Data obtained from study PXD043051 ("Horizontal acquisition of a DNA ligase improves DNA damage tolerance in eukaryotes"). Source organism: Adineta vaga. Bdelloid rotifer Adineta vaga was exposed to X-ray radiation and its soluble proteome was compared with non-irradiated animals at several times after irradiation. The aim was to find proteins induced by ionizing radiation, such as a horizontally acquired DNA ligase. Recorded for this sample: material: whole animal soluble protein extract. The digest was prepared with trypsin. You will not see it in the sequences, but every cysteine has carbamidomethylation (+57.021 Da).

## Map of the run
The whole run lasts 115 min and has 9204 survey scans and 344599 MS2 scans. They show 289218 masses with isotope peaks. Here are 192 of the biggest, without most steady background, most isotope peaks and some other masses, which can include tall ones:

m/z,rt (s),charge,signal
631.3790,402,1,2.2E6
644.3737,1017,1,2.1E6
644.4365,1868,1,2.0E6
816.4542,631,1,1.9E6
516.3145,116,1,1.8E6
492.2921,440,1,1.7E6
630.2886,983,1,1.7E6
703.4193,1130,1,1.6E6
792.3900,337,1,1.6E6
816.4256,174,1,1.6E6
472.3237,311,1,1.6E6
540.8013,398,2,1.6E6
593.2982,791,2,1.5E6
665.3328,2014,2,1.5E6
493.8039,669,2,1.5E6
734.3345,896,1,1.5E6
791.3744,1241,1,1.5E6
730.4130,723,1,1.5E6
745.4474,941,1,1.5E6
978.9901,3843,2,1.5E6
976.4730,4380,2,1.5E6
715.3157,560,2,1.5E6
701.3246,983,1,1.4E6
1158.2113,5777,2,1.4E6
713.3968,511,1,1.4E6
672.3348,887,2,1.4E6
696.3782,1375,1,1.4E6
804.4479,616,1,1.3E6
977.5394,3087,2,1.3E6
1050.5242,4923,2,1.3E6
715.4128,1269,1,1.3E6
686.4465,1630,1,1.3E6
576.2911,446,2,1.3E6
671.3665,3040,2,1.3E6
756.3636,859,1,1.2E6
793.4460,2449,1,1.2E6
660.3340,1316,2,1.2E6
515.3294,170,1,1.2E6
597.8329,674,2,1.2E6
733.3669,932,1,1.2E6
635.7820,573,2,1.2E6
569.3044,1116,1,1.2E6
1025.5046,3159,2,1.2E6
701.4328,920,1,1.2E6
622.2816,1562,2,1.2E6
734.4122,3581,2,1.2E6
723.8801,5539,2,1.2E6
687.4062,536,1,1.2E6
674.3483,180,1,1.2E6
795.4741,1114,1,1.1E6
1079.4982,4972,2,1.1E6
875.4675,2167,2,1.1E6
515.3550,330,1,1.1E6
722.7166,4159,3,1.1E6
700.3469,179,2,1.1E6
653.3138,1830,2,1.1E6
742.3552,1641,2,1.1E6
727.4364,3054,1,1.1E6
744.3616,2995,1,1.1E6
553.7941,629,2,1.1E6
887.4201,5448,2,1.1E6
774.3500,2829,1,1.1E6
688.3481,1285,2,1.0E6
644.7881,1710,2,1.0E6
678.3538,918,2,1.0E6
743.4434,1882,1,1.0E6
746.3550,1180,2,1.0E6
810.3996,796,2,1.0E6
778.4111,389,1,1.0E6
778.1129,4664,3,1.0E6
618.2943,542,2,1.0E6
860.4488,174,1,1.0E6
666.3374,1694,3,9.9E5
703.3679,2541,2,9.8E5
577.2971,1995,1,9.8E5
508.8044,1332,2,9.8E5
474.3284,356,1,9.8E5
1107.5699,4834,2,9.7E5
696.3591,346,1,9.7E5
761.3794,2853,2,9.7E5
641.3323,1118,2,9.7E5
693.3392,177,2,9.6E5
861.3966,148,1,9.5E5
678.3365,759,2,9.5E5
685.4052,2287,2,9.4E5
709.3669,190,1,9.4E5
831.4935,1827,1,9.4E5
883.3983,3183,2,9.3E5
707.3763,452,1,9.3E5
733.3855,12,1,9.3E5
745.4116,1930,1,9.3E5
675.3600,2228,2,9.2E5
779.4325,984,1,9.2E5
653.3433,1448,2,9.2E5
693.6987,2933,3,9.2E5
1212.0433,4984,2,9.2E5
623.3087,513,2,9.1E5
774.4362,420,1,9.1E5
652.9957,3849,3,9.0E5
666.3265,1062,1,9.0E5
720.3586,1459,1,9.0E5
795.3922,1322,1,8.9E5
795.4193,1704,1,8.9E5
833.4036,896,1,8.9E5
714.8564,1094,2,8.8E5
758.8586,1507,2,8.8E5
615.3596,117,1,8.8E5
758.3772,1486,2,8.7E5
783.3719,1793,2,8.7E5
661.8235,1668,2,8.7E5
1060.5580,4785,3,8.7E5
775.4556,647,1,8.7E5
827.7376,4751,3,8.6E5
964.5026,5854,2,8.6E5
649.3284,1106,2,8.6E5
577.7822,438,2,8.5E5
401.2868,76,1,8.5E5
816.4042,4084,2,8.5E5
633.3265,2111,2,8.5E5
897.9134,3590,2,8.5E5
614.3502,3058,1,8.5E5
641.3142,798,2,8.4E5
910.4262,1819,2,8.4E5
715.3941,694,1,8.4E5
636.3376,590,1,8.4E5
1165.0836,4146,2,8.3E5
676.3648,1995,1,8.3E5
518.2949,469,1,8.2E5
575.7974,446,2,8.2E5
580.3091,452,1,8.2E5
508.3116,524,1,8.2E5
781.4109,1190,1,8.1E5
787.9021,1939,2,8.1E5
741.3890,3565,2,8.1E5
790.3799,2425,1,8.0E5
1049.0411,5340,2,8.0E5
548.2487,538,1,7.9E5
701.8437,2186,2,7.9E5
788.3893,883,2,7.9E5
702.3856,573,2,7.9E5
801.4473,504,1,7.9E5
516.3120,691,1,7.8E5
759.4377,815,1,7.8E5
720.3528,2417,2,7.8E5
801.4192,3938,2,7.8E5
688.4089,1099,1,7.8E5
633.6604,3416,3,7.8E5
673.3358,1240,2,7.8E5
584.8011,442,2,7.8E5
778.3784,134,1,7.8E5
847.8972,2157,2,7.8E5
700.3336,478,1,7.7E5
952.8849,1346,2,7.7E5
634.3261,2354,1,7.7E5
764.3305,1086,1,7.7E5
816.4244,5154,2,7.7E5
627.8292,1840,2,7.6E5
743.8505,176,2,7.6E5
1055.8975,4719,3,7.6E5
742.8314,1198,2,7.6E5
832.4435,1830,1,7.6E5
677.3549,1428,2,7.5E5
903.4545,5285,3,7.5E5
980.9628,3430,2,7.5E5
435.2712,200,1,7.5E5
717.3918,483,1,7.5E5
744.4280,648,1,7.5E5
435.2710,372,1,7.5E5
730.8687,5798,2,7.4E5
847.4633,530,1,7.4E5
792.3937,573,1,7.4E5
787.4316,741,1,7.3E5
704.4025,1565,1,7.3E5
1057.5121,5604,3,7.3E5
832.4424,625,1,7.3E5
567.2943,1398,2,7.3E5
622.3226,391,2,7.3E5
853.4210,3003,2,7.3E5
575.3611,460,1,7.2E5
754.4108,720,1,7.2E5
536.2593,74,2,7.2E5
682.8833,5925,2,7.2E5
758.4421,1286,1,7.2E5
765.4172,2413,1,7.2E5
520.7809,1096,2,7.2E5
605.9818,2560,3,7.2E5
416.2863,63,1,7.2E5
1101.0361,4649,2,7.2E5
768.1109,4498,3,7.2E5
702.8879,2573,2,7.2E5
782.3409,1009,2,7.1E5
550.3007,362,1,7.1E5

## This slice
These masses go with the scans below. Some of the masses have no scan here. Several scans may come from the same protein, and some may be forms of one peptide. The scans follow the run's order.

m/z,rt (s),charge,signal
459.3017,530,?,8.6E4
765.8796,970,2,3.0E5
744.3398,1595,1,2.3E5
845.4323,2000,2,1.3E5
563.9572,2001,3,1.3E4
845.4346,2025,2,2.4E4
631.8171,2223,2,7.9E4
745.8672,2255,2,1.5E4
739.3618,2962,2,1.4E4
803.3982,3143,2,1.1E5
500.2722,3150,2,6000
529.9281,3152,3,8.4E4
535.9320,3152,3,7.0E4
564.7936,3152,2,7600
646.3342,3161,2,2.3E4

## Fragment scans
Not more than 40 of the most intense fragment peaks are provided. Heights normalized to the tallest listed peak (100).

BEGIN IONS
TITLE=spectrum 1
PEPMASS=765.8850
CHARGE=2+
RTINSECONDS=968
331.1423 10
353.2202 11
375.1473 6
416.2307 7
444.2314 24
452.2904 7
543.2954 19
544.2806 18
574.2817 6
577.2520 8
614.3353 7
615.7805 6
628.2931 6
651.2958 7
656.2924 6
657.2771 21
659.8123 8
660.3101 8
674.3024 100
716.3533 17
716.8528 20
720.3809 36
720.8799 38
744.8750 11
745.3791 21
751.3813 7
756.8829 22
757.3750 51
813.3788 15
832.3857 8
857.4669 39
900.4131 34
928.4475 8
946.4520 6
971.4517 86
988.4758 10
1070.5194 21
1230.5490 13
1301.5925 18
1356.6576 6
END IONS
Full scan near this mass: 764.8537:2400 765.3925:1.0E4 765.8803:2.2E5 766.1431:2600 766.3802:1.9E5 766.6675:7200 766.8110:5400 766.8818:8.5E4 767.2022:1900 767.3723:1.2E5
Best candidate: VLACVASRPGQCGR
Confidence: confident
Competing matches: n/a
Identified fragments:
331.1423 → internal ACV
375.1473 → y3-NH3
416.2307 → a4
444.2314 → b4
543.2954 → b5
544.2806 → y10(2+)
577.2520 → y5
614.3353 → b6
615.7805 → y11-NH3(2+)
651.2958 → y12-NH3(2+)
657.2771 → y6-NH3
659.8123 → y12(2+)
660.3101 → y12(2+) iso1
674.3024 → y6
716.3533 → y13(2+)
716.8528 → y13(2+) iso1
756.8829 → parent-H2O(2+)
757.3750 → parent-NH3(2+)
813.3788 → y7-NH3
857.4669 → b8
900.4131 → y8-NH3
971.4517 → y9-NH3
988.4758 → y9
1070.5194 → y10-NH3
1230.5490 → y11-NH3
1301.5925 → y12-NH3
1356.6576 → b13

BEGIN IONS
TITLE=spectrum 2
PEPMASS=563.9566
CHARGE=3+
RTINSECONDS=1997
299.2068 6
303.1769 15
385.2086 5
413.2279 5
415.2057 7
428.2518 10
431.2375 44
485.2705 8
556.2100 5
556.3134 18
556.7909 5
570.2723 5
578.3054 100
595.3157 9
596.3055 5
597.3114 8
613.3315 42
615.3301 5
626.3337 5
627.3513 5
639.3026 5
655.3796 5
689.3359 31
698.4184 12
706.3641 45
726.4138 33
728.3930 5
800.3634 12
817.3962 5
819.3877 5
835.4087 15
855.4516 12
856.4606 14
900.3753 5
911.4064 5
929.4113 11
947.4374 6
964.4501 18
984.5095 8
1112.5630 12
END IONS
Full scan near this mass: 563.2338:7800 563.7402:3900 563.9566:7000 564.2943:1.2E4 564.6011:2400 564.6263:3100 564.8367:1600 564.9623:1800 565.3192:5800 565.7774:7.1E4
Best candidate: AKVEQGLEEQFQAGR
Confidence: confident
Competing matches: n/a
Identified fragments:
299.2068 → b3
303.1769 → y3
413.2279 → y4-H2O
428.2518 → b4
431.2375 → y4
485.2705 → internal KVEQ
556.3134 → b5
556.7909 → b10(2+)
578.3054 → y5
595.3157 → b6-H2O
596.3055 → b6-NH3
613.3315 → b6
689.3359 → y6-NH3
698.4184 → a7
706.3641 → y6
726.4138 → b7
817.3962 → y7-H2O
835.4087 → y7
855.4516 → b8
947.4374 → y8-NH3
964.4501 → y8
984.5095 → b9
1112.5630 → b10

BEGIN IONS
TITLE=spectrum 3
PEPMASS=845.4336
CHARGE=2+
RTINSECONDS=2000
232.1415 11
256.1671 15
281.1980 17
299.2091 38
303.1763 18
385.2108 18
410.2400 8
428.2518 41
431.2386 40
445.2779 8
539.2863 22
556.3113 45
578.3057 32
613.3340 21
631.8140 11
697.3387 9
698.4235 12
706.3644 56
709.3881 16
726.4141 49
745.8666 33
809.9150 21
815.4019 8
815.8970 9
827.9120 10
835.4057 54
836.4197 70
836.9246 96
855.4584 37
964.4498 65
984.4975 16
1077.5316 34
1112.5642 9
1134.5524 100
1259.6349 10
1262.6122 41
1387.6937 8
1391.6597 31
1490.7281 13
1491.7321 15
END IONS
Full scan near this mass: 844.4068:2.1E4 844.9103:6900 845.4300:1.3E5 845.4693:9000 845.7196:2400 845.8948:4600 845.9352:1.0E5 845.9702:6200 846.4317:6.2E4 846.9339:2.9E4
The same neutral mass as scan 2, in a different charge state and at about the same time. The peaks in common include that scan's b9, b10, y3, y4, y5, y6, y7 and y8.
Best candidate: AKVEQGLEEQFQAGR
Confidence: confident
Competing matches: n/a
Identified fragments:
232.1415 → y2
281.1980 → b3-H2O
299.2091 → b3
303.1763 → y3
410.2400 → b4-H2O
428.2518 → b4
431.2386 → y4
539.2863 → b5-NH3
556.3113 → b5
578.3057 → y5
613.3340 → b6
631.8140 → y11(2+)
698.4235 → a7
706.3644 → y6
709.3881 → b7-NH3
726.4141 → b7
745.8666 → y13(2+)
809.9150 → y14(2+)
835.4057 → y7
836.4197 → parent-H2O(2+)
836.9246 → parent-NH3(2+)
855.4584 → b8
964.4498 → y8
984.4975 → b9
1077.5316 → y9
1112.5642 → b10
1134.5524 → y10
1259.6349 → b11
1262.6122 → y11
1387.6937 → b12
1391.6597 → y12
1490.7281 → y13
1491.7321 → y13 iso1

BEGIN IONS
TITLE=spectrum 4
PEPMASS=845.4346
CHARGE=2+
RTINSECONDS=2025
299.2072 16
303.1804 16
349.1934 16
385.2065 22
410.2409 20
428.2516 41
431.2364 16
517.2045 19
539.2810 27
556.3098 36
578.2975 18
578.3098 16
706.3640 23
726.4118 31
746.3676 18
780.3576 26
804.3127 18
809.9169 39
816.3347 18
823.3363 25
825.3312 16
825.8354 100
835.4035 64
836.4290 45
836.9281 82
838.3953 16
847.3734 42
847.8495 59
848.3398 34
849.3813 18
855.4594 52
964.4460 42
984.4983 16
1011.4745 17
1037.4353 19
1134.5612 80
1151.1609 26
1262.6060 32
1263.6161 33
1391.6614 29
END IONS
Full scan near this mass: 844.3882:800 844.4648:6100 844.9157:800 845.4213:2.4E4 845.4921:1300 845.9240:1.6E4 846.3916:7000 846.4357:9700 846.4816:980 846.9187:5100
Same precursor as scan 3 and at about the same time. Recurring here: that scan's y5, y6, y7, y8, y10, y11, y12 and y14(2+).
Best candidate: AKVEQGLEEQFQAGR
Confidence: confident
Competing matches: n/a
Identified fragments:
299.2072 → b3
303.1804 → y3
410.2409 → b4-H2O
428.2516 → b4
431.2364 → y4
539.2810 → b5-NH3
556.3098 → b5
578.3098 → y5
706.3640 → y6
726.4118 → b7
809.9169 → y14(2+)
835.4035 → y7
836.4290 → parent-H2O(2+)
836.9281 → parent-NH3(2+)
855.4594 → b8
964.4460 → y8
984.4983 → b9
1134.5612 → y10
1262.6060 → y11
1263.6161 → y11 iso1
1391.6614 → y12

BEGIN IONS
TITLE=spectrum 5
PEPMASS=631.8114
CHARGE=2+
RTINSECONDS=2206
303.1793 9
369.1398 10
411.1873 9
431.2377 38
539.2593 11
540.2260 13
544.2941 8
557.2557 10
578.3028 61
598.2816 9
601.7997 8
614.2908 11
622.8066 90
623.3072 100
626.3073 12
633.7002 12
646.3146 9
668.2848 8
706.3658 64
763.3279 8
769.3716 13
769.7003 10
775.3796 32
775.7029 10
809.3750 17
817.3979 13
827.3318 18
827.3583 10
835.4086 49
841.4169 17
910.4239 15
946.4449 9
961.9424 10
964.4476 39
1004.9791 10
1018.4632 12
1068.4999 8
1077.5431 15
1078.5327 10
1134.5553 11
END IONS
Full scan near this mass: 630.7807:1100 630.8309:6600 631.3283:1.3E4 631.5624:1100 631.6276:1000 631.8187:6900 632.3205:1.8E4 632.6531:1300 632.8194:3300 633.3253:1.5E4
Relative to scan 2, the neutral mass is about 427.24 Da lighter. Shared peaks include scan 2's y3, y4, y5, y6, y7 and y8. Moved by the same mass: that scan's b9 to 557.2557 (b5 here).
Best candidate: QGLEEQFQAGR
Confidence: confident
Competing matches: n/a
Identified fragments:
303.1793 → y3
411.1873 → b4-NH3
431.2377 → y4
539.2593 → y9(2+)
540.2260 → b5-NH3
557.2557 → b5
578.3028 → y5
622.8066 → parent-H2O(2+)
623.3072 → parent-NH3(2+)
668.2848 → b6-NH3
706.3658 → y6
817.3979 → y7-H2O
835.4086 → y7
946.4449 → y8-H2O
964.4476 → y8
1077.5431 → y9
1134.5553 → y10

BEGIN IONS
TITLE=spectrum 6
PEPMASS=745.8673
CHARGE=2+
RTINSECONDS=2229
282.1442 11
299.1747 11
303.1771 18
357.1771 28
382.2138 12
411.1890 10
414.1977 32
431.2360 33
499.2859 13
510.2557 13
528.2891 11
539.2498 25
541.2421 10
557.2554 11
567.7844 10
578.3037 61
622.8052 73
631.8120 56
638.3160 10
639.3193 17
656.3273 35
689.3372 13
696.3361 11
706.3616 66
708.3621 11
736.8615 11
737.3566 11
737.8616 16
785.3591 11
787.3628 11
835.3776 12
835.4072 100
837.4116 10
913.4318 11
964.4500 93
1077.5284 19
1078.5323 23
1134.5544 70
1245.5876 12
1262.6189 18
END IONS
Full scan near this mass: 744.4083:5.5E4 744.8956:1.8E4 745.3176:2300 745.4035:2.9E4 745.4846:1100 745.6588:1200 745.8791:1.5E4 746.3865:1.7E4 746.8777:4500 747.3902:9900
Relative to scan 2, this peptide measures about 199.13 Da lighter. Shared peaks include that scan's y3, y4, y5, y6, y7 and y8. Moved by the same mass: that scan's b5 to 357.1771 (b3 here), b6 to 414.1977 (b4 here), b8 to 656.3273 (b6 here), b10 to 913.4318 (b8 here).
Best candidate: VEQGLEEQFQAGR
Confidence: confident
Competing matches: n/a
Identified fragments:
303.1771 → y3
357.1771 → b3
414.1977 → b4
431.2360 → y4
510.2557 → b5-NH3
567.7844 → y10(2+)
578.3037 → y5
622.8052 → y11-H2O(2+)
631.8120 → y11(2+)
638.3160 → b6-H2O
656.3273 → b6
689.3372 → y6-NH3
696.3361 → y12(2+)
706.3616 → y6
736.8615 → parent-H2O(2+)
737.3566 → parent-NH3(2+)
737.8616 → parent-NH3(2+) iso1
785.3591 → b7
835.4072 → y7
913.4318 → b8
964.4500 → y8
1077.5284 → y9
1078.5323 → y9 iso1
1134.5544 → y10
1245.5876 → y11-NH3
1262.6189 → y11

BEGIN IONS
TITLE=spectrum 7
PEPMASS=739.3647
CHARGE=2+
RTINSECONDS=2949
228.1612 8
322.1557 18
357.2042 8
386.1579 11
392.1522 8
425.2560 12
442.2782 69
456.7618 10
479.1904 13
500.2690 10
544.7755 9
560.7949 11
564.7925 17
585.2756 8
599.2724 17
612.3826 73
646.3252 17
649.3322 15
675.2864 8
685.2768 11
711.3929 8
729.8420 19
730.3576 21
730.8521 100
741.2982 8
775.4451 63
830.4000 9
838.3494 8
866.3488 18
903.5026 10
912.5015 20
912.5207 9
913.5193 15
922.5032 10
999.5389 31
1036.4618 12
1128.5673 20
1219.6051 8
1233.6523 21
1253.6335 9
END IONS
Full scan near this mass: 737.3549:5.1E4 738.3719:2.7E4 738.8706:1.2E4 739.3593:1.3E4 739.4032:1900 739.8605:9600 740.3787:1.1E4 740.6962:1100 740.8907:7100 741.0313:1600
Best candidate: WYESHYGLPLGR
Confidence: confident
Competing matches: n/a
Identified fragments:
322.1557 → a2
425.2560 → y4-NH3
442.2782 → y4
456.7618 → y8(2+)
479.1904 → b3
500.2690 → y9(2+)
564.7925 → y10(2+)
612.3826 → y6
646.3252 → y11(2+)
685.2768 → b5-H2O
730.3576 → parent-H2O(2+)
730.8521 → parent-NH3(2+)
775.4451 → y7
838.3494 → a6
866.3488 → b6
912.5015 → y8
999.5389 → y9
1036.4618 → b8
1128.5673 → y10

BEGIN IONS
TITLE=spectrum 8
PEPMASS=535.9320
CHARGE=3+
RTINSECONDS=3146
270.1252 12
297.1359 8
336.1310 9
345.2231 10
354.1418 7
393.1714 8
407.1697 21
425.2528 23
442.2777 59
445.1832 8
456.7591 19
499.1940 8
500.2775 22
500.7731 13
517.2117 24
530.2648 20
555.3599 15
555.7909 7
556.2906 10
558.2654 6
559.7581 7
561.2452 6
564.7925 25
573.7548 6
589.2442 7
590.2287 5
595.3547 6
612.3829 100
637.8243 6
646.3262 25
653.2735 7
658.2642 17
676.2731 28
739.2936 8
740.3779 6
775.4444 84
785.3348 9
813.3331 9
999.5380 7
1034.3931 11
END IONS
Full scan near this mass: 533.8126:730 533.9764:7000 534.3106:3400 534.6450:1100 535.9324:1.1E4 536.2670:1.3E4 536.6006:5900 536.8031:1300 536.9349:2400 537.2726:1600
Relative to scan 7, this peptide measures about 128.06 Da heavier. Recurring here: that scan's y4, y6, y7, y8(2+), y9, y9(2+), y10(2+) and y11(2+).
Best candidate: QWYESHYGLPLGR
Confidence: confident
Competing matches: n/a
Identified fragments:
297.1359 → b2-H2O
336.1310 → internal ESH-H2O
345.2231 → y3
354.1418 → internal ESH
407.1697 → b6-H2O(2+)
425.2528 → y4-NH3
442.2777 → y4
445.1832 → internal SHYG
456.7591 → y8(2+)
500.2775 → y9(2+)
517.2117 → b8-H2O(2+)
530.2648 → parent-NH3(3+)
555.3599 → y5
555.7909 → y10-H2O(2+)
556.2906 → y10-H2O(2+) iso1
564.7925 → y10(2+)
573.7548 → b9-H2O(2+)
589.2442 → b4-H2O
590.2287 → b4-NH3
595.3547 → y6-NH3
612.3829 → y6
646.3262 → y11(2+)
676.2731 → b5-H2O
775.4444 → y7
813.3331 → b6-H2O
999.5380 → y9
1034.3931 → b8-NH3

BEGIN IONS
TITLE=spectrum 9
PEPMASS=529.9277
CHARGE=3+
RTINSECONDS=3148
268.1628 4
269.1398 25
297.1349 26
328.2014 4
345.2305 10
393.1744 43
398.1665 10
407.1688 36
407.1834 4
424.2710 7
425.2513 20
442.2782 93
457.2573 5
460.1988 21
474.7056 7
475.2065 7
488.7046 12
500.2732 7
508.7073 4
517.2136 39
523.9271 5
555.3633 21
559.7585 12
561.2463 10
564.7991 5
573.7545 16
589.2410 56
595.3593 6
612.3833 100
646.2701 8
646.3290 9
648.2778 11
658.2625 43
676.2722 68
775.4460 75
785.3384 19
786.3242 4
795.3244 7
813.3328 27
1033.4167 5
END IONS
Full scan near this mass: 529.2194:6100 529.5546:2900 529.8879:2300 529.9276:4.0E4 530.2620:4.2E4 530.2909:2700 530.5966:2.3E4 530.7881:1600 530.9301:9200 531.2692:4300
Best candidate: none found

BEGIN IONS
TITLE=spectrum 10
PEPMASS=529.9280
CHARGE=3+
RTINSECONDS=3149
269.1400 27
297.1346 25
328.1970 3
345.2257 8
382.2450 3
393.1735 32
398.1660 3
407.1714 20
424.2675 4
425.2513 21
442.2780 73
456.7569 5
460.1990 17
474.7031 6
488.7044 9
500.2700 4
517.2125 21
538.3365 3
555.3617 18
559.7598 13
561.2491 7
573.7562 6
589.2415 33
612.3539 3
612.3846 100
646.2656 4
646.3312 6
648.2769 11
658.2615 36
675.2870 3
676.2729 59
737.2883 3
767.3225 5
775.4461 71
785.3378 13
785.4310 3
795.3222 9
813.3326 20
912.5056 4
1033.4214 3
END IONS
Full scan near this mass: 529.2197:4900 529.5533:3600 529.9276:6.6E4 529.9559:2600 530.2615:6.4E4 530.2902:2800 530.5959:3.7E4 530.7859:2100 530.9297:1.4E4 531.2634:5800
Compared with scan 8, this peptide measures about 18.01 Da lighter. Recurring here: scan 8's y3, y4, y5, y6, y7, y8(2+) and y9(2+).
Best candidate: QWYE[Dehydrated]SHYGLPLGR
Confidence: tentative
Competing matches: QWYES[Dehydrated]HYGLPLGR - doubtful
The peaks do not settle the modification site.
Identified fragments (best match):
297.1346 → b2-H2O
328.1970 → y3-NH3
345.2257 → y3
398.1660 → b6-H2O(2+)
407.1714 → b6(2+)
424.2675 → y4-H2O
425.2513 → y4-NH3
442.2780 → y4
456.7569 → y8(2+)
460.1990 → b3-H2O
488.7044 → b7(2+)
500.2700 → y9(2+)
517.2125 → b8(2+)
538.3365 → y5-NH3
555.3617 → y5
561.2491 → a4
573.7562 → b9(2+)
589.2415 → b4
612.3846 → y6
648.2769 → a5
658.2615 → b5-H2O
676.2729 → b5
775.4461 → y7
785.3378 → a6
795.3222 → b6-H2O
813.3326 → b6
912.5056 → y8
1033.4214 → b8

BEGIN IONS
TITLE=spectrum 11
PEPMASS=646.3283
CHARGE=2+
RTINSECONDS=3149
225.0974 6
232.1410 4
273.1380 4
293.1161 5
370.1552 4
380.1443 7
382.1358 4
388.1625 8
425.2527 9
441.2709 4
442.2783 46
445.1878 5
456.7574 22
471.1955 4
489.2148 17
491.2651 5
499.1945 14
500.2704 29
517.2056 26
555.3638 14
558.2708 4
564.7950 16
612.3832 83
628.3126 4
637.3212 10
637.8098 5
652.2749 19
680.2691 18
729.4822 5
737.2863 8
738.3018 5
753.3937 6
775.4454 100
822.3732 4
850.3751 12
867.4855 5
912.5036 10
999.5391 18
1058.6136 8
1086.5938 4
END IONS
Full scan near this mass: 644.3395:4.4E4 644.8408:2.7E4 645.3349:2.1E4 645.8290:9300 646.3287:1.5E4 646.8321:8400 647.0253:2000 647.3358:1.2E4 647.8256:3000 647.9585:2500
Relative to scan 7, this peptide measures about 186.07 Da lighter. The peaks in common include scan 7's y4, y6, y7, y8, y8(2+), y9, y9(2+) and y10(2+). Moved by the same mass: scan 7's b3 to 293.1161 (b2 here), b6 to 680.2691 (b5 here), b8 to 850.3751 (b7 here).
Best candidate: YESHYGLPLGR
Confidence: confident
Competing matches: n/a
Identified fragments:
225.0974 → internal SH
232.1410 → y2
293.1161 → b2
380.1443 → b3
388.1625 → internal SHY
425.2527 → y4-NH3
442.2783 → y4
456.7574 → y8(2+)
491.2651 → y9-H2O(2+)
499.1945 → b4-H2O
500.2704 → y9(2+)
517.2056 → b4
555.3638 → y5
564.7950 → y10(2+)
612.3832 → y6
637.3212 → parent-H2O(2+)
637.8098 → parent-NH3(2+)
652.2749 → a5
680.2691 → b5
737.2863 → b6
775.4454 → y7
850.3751 → b7
912.5036 → y8
999.5391 → y9

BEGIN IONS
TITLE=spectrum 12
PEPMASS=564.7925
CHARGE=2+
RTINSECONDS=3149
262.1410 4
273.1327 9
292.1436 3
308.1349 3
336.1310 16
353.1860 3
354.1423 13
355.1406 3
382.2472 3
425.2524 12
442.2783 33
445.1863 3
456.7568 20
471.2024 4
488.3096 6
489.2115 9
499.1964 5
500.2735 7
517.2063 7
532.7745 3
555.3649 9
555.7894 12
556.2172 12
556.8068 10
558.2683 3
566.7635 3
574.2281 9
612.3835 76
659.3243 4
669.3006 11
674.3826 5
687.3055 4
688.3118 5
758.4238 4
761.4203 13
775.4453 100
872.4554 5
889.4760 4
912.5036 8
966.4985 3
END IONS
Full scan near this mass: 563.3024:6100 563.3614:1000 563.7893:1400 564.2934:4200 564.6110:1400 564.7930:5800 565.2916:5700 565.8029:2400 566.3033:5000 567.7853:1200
Against scan 11, this peptide measures about 163.07 Da lighter. The peaks in common include scan 11's y4, y5, y6, y7, y8, y8(2+) and y9(2+). Moved by the same mass: scan 11's b4 to 354.1423 (b3 here), b5 to 517.2063 (b4 here), b6 to 574.2281 (b5 here), b7 to 687.3055 (b6 here).
Best candidate: ESHYGLPLGR
Confidence: confident
Competing matches: n/a
Identified fragments:
336.1310 → b3-H2O
354.1423 → b3
425.2524 → y4-NH3
442.2783 → y4
445.1863 → internal SHYG
456.7568 → y8(2+)
489.2115 → a4
499.1964 → b4-H2O
500.2735 → y9(2+)
517.2063 → b4
555.3649 → y5
555.7894 → parent-H2O(2+)
556.2172 → b5-H2O
574.2281 → b5
612.3835 → y6
669.3006 → b6-H2O
687.3055 → b6
758.4238 → y7-NH3
775.4453 → y7
912.5036 → y8

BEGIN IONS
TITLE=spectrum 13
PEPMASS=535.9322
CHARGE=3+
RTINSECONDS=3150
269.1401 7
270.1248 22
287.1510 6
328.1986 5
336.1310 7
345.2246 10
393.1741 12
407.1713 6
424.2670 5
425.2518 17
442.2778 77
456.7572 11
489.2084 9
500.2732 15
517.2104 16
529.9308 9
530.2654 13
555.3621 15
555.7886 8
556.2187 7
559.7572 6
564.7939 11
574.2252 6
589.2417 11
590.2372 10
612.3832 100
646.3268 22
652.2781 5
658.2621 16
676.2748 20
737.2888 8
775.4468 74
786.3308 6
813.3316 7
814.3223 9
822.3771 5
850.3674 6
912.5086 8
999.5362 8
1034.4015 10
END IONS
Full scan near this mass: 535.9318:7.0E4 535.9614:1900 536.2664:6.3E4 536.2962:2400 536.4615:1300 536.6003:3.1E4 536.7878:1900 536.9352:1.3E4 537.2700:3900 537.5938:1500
The same precursor as scan 8 and at about the same time. Recurring here: scan 8's y5, y6, y7, y8(2+), y9, y9(2+), y10(2+) and y11(2+).
Best candidate: QWYESHYGLPLGR
Confidence: confident
Competing matches: n/a
Identified fragments:
287.1510 → a2
328.1986 → y3-NH3
345.2246 → y3
407.1713 → b6-H2O(2+)
424.2670 → y4-H2O
425.2518 → y4-NH3
442.2778 → y4
456.7572 → y8(2+)
500.2732 → y9(2+)
517.2104 → b8-H2O(2+)
529.9308 → parent-H2O(3+)
530.2654 → parent-H2O(3+) iso1
555.3621 → y5
555.7886 → y10-H2O(2+)
564.7939 → y10(2+)
589.2417 → b4-H2O
612.3832 → y6
646.3268 → y11(2+)
676.2748 → b5-H2O
775.4468 → y7
813.3316 → b6-H2O
814.3223 → b6-NH3
912.5086 → y8
999.5362 → y9
1034.4015 → b8-NH3

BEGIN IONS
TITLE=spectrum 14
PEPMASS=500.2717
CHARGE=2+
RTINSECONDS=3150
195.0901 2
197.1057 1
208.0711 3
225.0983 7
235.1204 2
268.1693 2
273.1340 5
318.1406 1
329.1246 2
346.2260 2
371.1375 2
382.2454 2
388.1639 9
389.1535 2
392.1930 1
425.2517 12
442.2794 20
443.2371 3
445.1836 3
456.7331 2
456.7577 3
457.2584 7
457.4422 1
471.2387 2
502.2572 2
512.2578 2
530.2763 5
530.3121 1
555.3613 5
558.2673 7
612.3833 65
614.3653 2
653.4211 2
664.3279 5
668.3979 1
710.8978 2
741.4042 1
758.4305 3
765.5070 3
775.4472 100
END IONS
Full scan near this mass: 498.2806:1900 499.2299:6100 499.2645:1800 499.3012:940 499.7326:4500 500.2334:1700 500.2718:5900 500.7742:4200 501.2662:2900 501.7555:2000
Against scan 12, this peptide measures about 129.04 Da lighter. The two peak together, so the shorter may have broken off the longer in the ion source. Recurring here: scan 12's y4, y5, y6, y7 and y8(2+). Moved by the same mass: that scan's b3 to 225.0983 (b2 here), b4 to 388.1639 (b3 here), b5 to 445.1836 (b4 here), b6 to 558.2673 (b5 here).
Best candidate: SHYGLPLGR
Confidence: confident
Competing matches: n/a
Identified fragments:
197.1057 → a2
225.0983 → b2
388.1639 → b3
425.2517 → y4-NH3
442.2794 → y4
445.1836 → b4
456.7577 → y8(2+)
471.2387 → internal HYGL
530.2763 → a5
555.3613 → y5
558.2673 → b5
612.3833 → y6
775.4472 → y7

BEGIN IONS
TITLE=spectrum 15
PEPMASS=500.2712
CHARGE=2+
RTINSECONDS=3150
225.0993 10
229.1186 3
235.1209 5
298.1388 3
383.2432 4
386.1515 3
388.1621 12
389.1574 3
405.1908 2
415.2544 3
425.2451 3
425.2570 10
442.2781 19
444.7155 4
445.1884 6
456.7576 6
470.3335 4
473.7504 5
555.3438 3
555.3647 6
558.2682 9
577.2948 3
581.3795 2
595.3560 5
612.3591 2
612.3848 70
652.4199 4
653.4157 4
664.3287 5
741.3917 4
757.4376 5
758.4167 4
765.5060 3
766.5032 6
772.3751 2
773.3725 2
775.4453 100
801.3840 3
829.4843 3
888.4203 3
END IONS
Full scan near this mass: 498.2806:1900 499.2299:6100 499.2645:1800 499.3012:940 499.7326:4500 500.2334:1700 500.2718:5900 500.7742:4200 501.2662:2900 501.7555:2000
Same precursor as scan 14 and at about the same time. The peaks in common include that scan's b3, b4, b5, y4, y5, y6, y7 and y8(2+).
Best candidate: SHYGLPLGR
Confidence: confident
Competing matches: n/a
Identified fragments:
225.0993 → b2
388.1621 → b3
442.2781 → y4
445.1884 → b4
456.7576 → y8(2+)
555.3647 → y5
558.2682 → b5
595.3560 → y6-NH3
612.3848 → y6
758.4167 → y7-NH3
775.4453 → y7

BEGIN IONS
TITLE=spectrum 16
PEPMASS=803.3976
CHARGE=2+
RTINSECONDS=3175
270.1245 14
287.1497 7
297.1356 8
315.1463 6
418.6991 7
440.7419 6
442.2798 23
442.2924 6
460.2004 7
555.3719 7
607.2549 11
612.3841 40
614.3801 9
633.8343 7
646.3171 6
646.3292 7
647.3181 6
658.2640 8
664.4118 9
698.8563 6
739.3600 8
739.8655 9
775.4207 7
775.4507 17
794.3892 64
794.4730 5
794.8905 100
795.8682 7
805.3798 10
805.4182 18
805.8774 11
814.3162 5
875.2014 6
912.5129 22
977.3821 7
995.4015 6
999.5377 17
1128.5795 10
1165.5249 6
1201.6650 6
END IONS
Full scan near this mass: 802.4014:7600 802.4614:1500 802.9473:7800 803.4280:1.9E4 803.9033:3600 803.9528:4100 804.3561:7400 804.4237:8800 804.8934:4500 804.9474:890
Same neutral mass as scan 13, at another charge and at about the same time. Recurring here: that scan's y4, y5, y6, y7, y8, y9 and y11(2+).
Best candidate: QWYESHYGLPLGR
Confidence: confident
Competing matches: n/a
Identified fragments:
287.1497 → a2
297.1356 → b2-H2O
315.1463 → b2
442.2798 → y4
460.2004 → b3-H2O
555.3719 → y5
607.2549 → b4
612.3841 → y6
646.3292 → y11(2+)
739.3600 → y12(2+)
739.8655 → y12(2+) iso1
775.4507 → y7
794.3892 → parent-H2O(2+)
794.8905 → parent-NH3(2+)
814.3162 → b6-NH3
912.5129 → y8
977.3821 → b7-NH3
999.5377 → y9
1128.5795 → y10

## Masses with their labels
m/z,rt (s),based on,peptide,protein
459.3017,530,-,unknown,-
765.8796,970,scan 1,VLACVASRPGQCGR,40S ribosomal protein S8 (A0A815FG25)
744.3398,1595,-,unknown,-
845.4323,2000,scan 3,AKVEQGLEEQFQAGR,40S ribosomal protein S8 (A0A815FG25)
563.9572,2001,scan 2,AKVEQGLEEQFQAGR,40S ribosomal protein S8 (A0A815FG25)
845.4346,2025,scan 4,AKVEQGLEEQFQAGR,40S ribosomal protein S8 (A0A815FG25)
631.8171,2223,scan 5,QGLEEQFQAGR,40S ribosomal protein S8 (A0A815FG25)
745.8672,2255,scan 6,VEQGLEEQFQAGR,40S ribosomal protein S8 (A0A815FG25)
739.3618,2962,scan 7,WYESHYGLPLGR,40S ribosomal protein S8 (A0A815FG25)
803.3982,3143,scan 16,QWYESHYGLPLGR,40S ribosomal protein S8 (A0A815FG25)
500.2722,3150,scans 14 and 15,SHYGLPLGR,40S ribosomal protein S8 (A0A815FG25)
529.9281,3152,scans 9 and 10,QWYE[Dehydrated]SHYGLPLGR (uncertain),"40S ribosomal protein S8 (A0A815FG25), if the peptide is right"
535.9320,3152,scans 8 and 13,QWYESHYGLPLGR,40S ribosomal protein S8 (A0A815FG25)
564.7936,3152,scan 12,ESHYGLPLGR,40S ribosomal protein S8 (A0A815FG25)
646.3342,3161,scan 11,YESHYGLPLGR,40S ribosomal protein S8 (A0A815FG25)

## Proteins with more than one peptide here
- Scans 1, 2, 3, 4, 5, 6, 7, 8, 11, 12, 13, 14, 15 and 16: 9 peptides of 40S ribosomal protein S8 (EDS130_LOCUS31768, A0A815FG25, Adineta ricciae). These scans cover residues 111-123 and 156-184 of its 208 residues. Scan 10 may belong here too.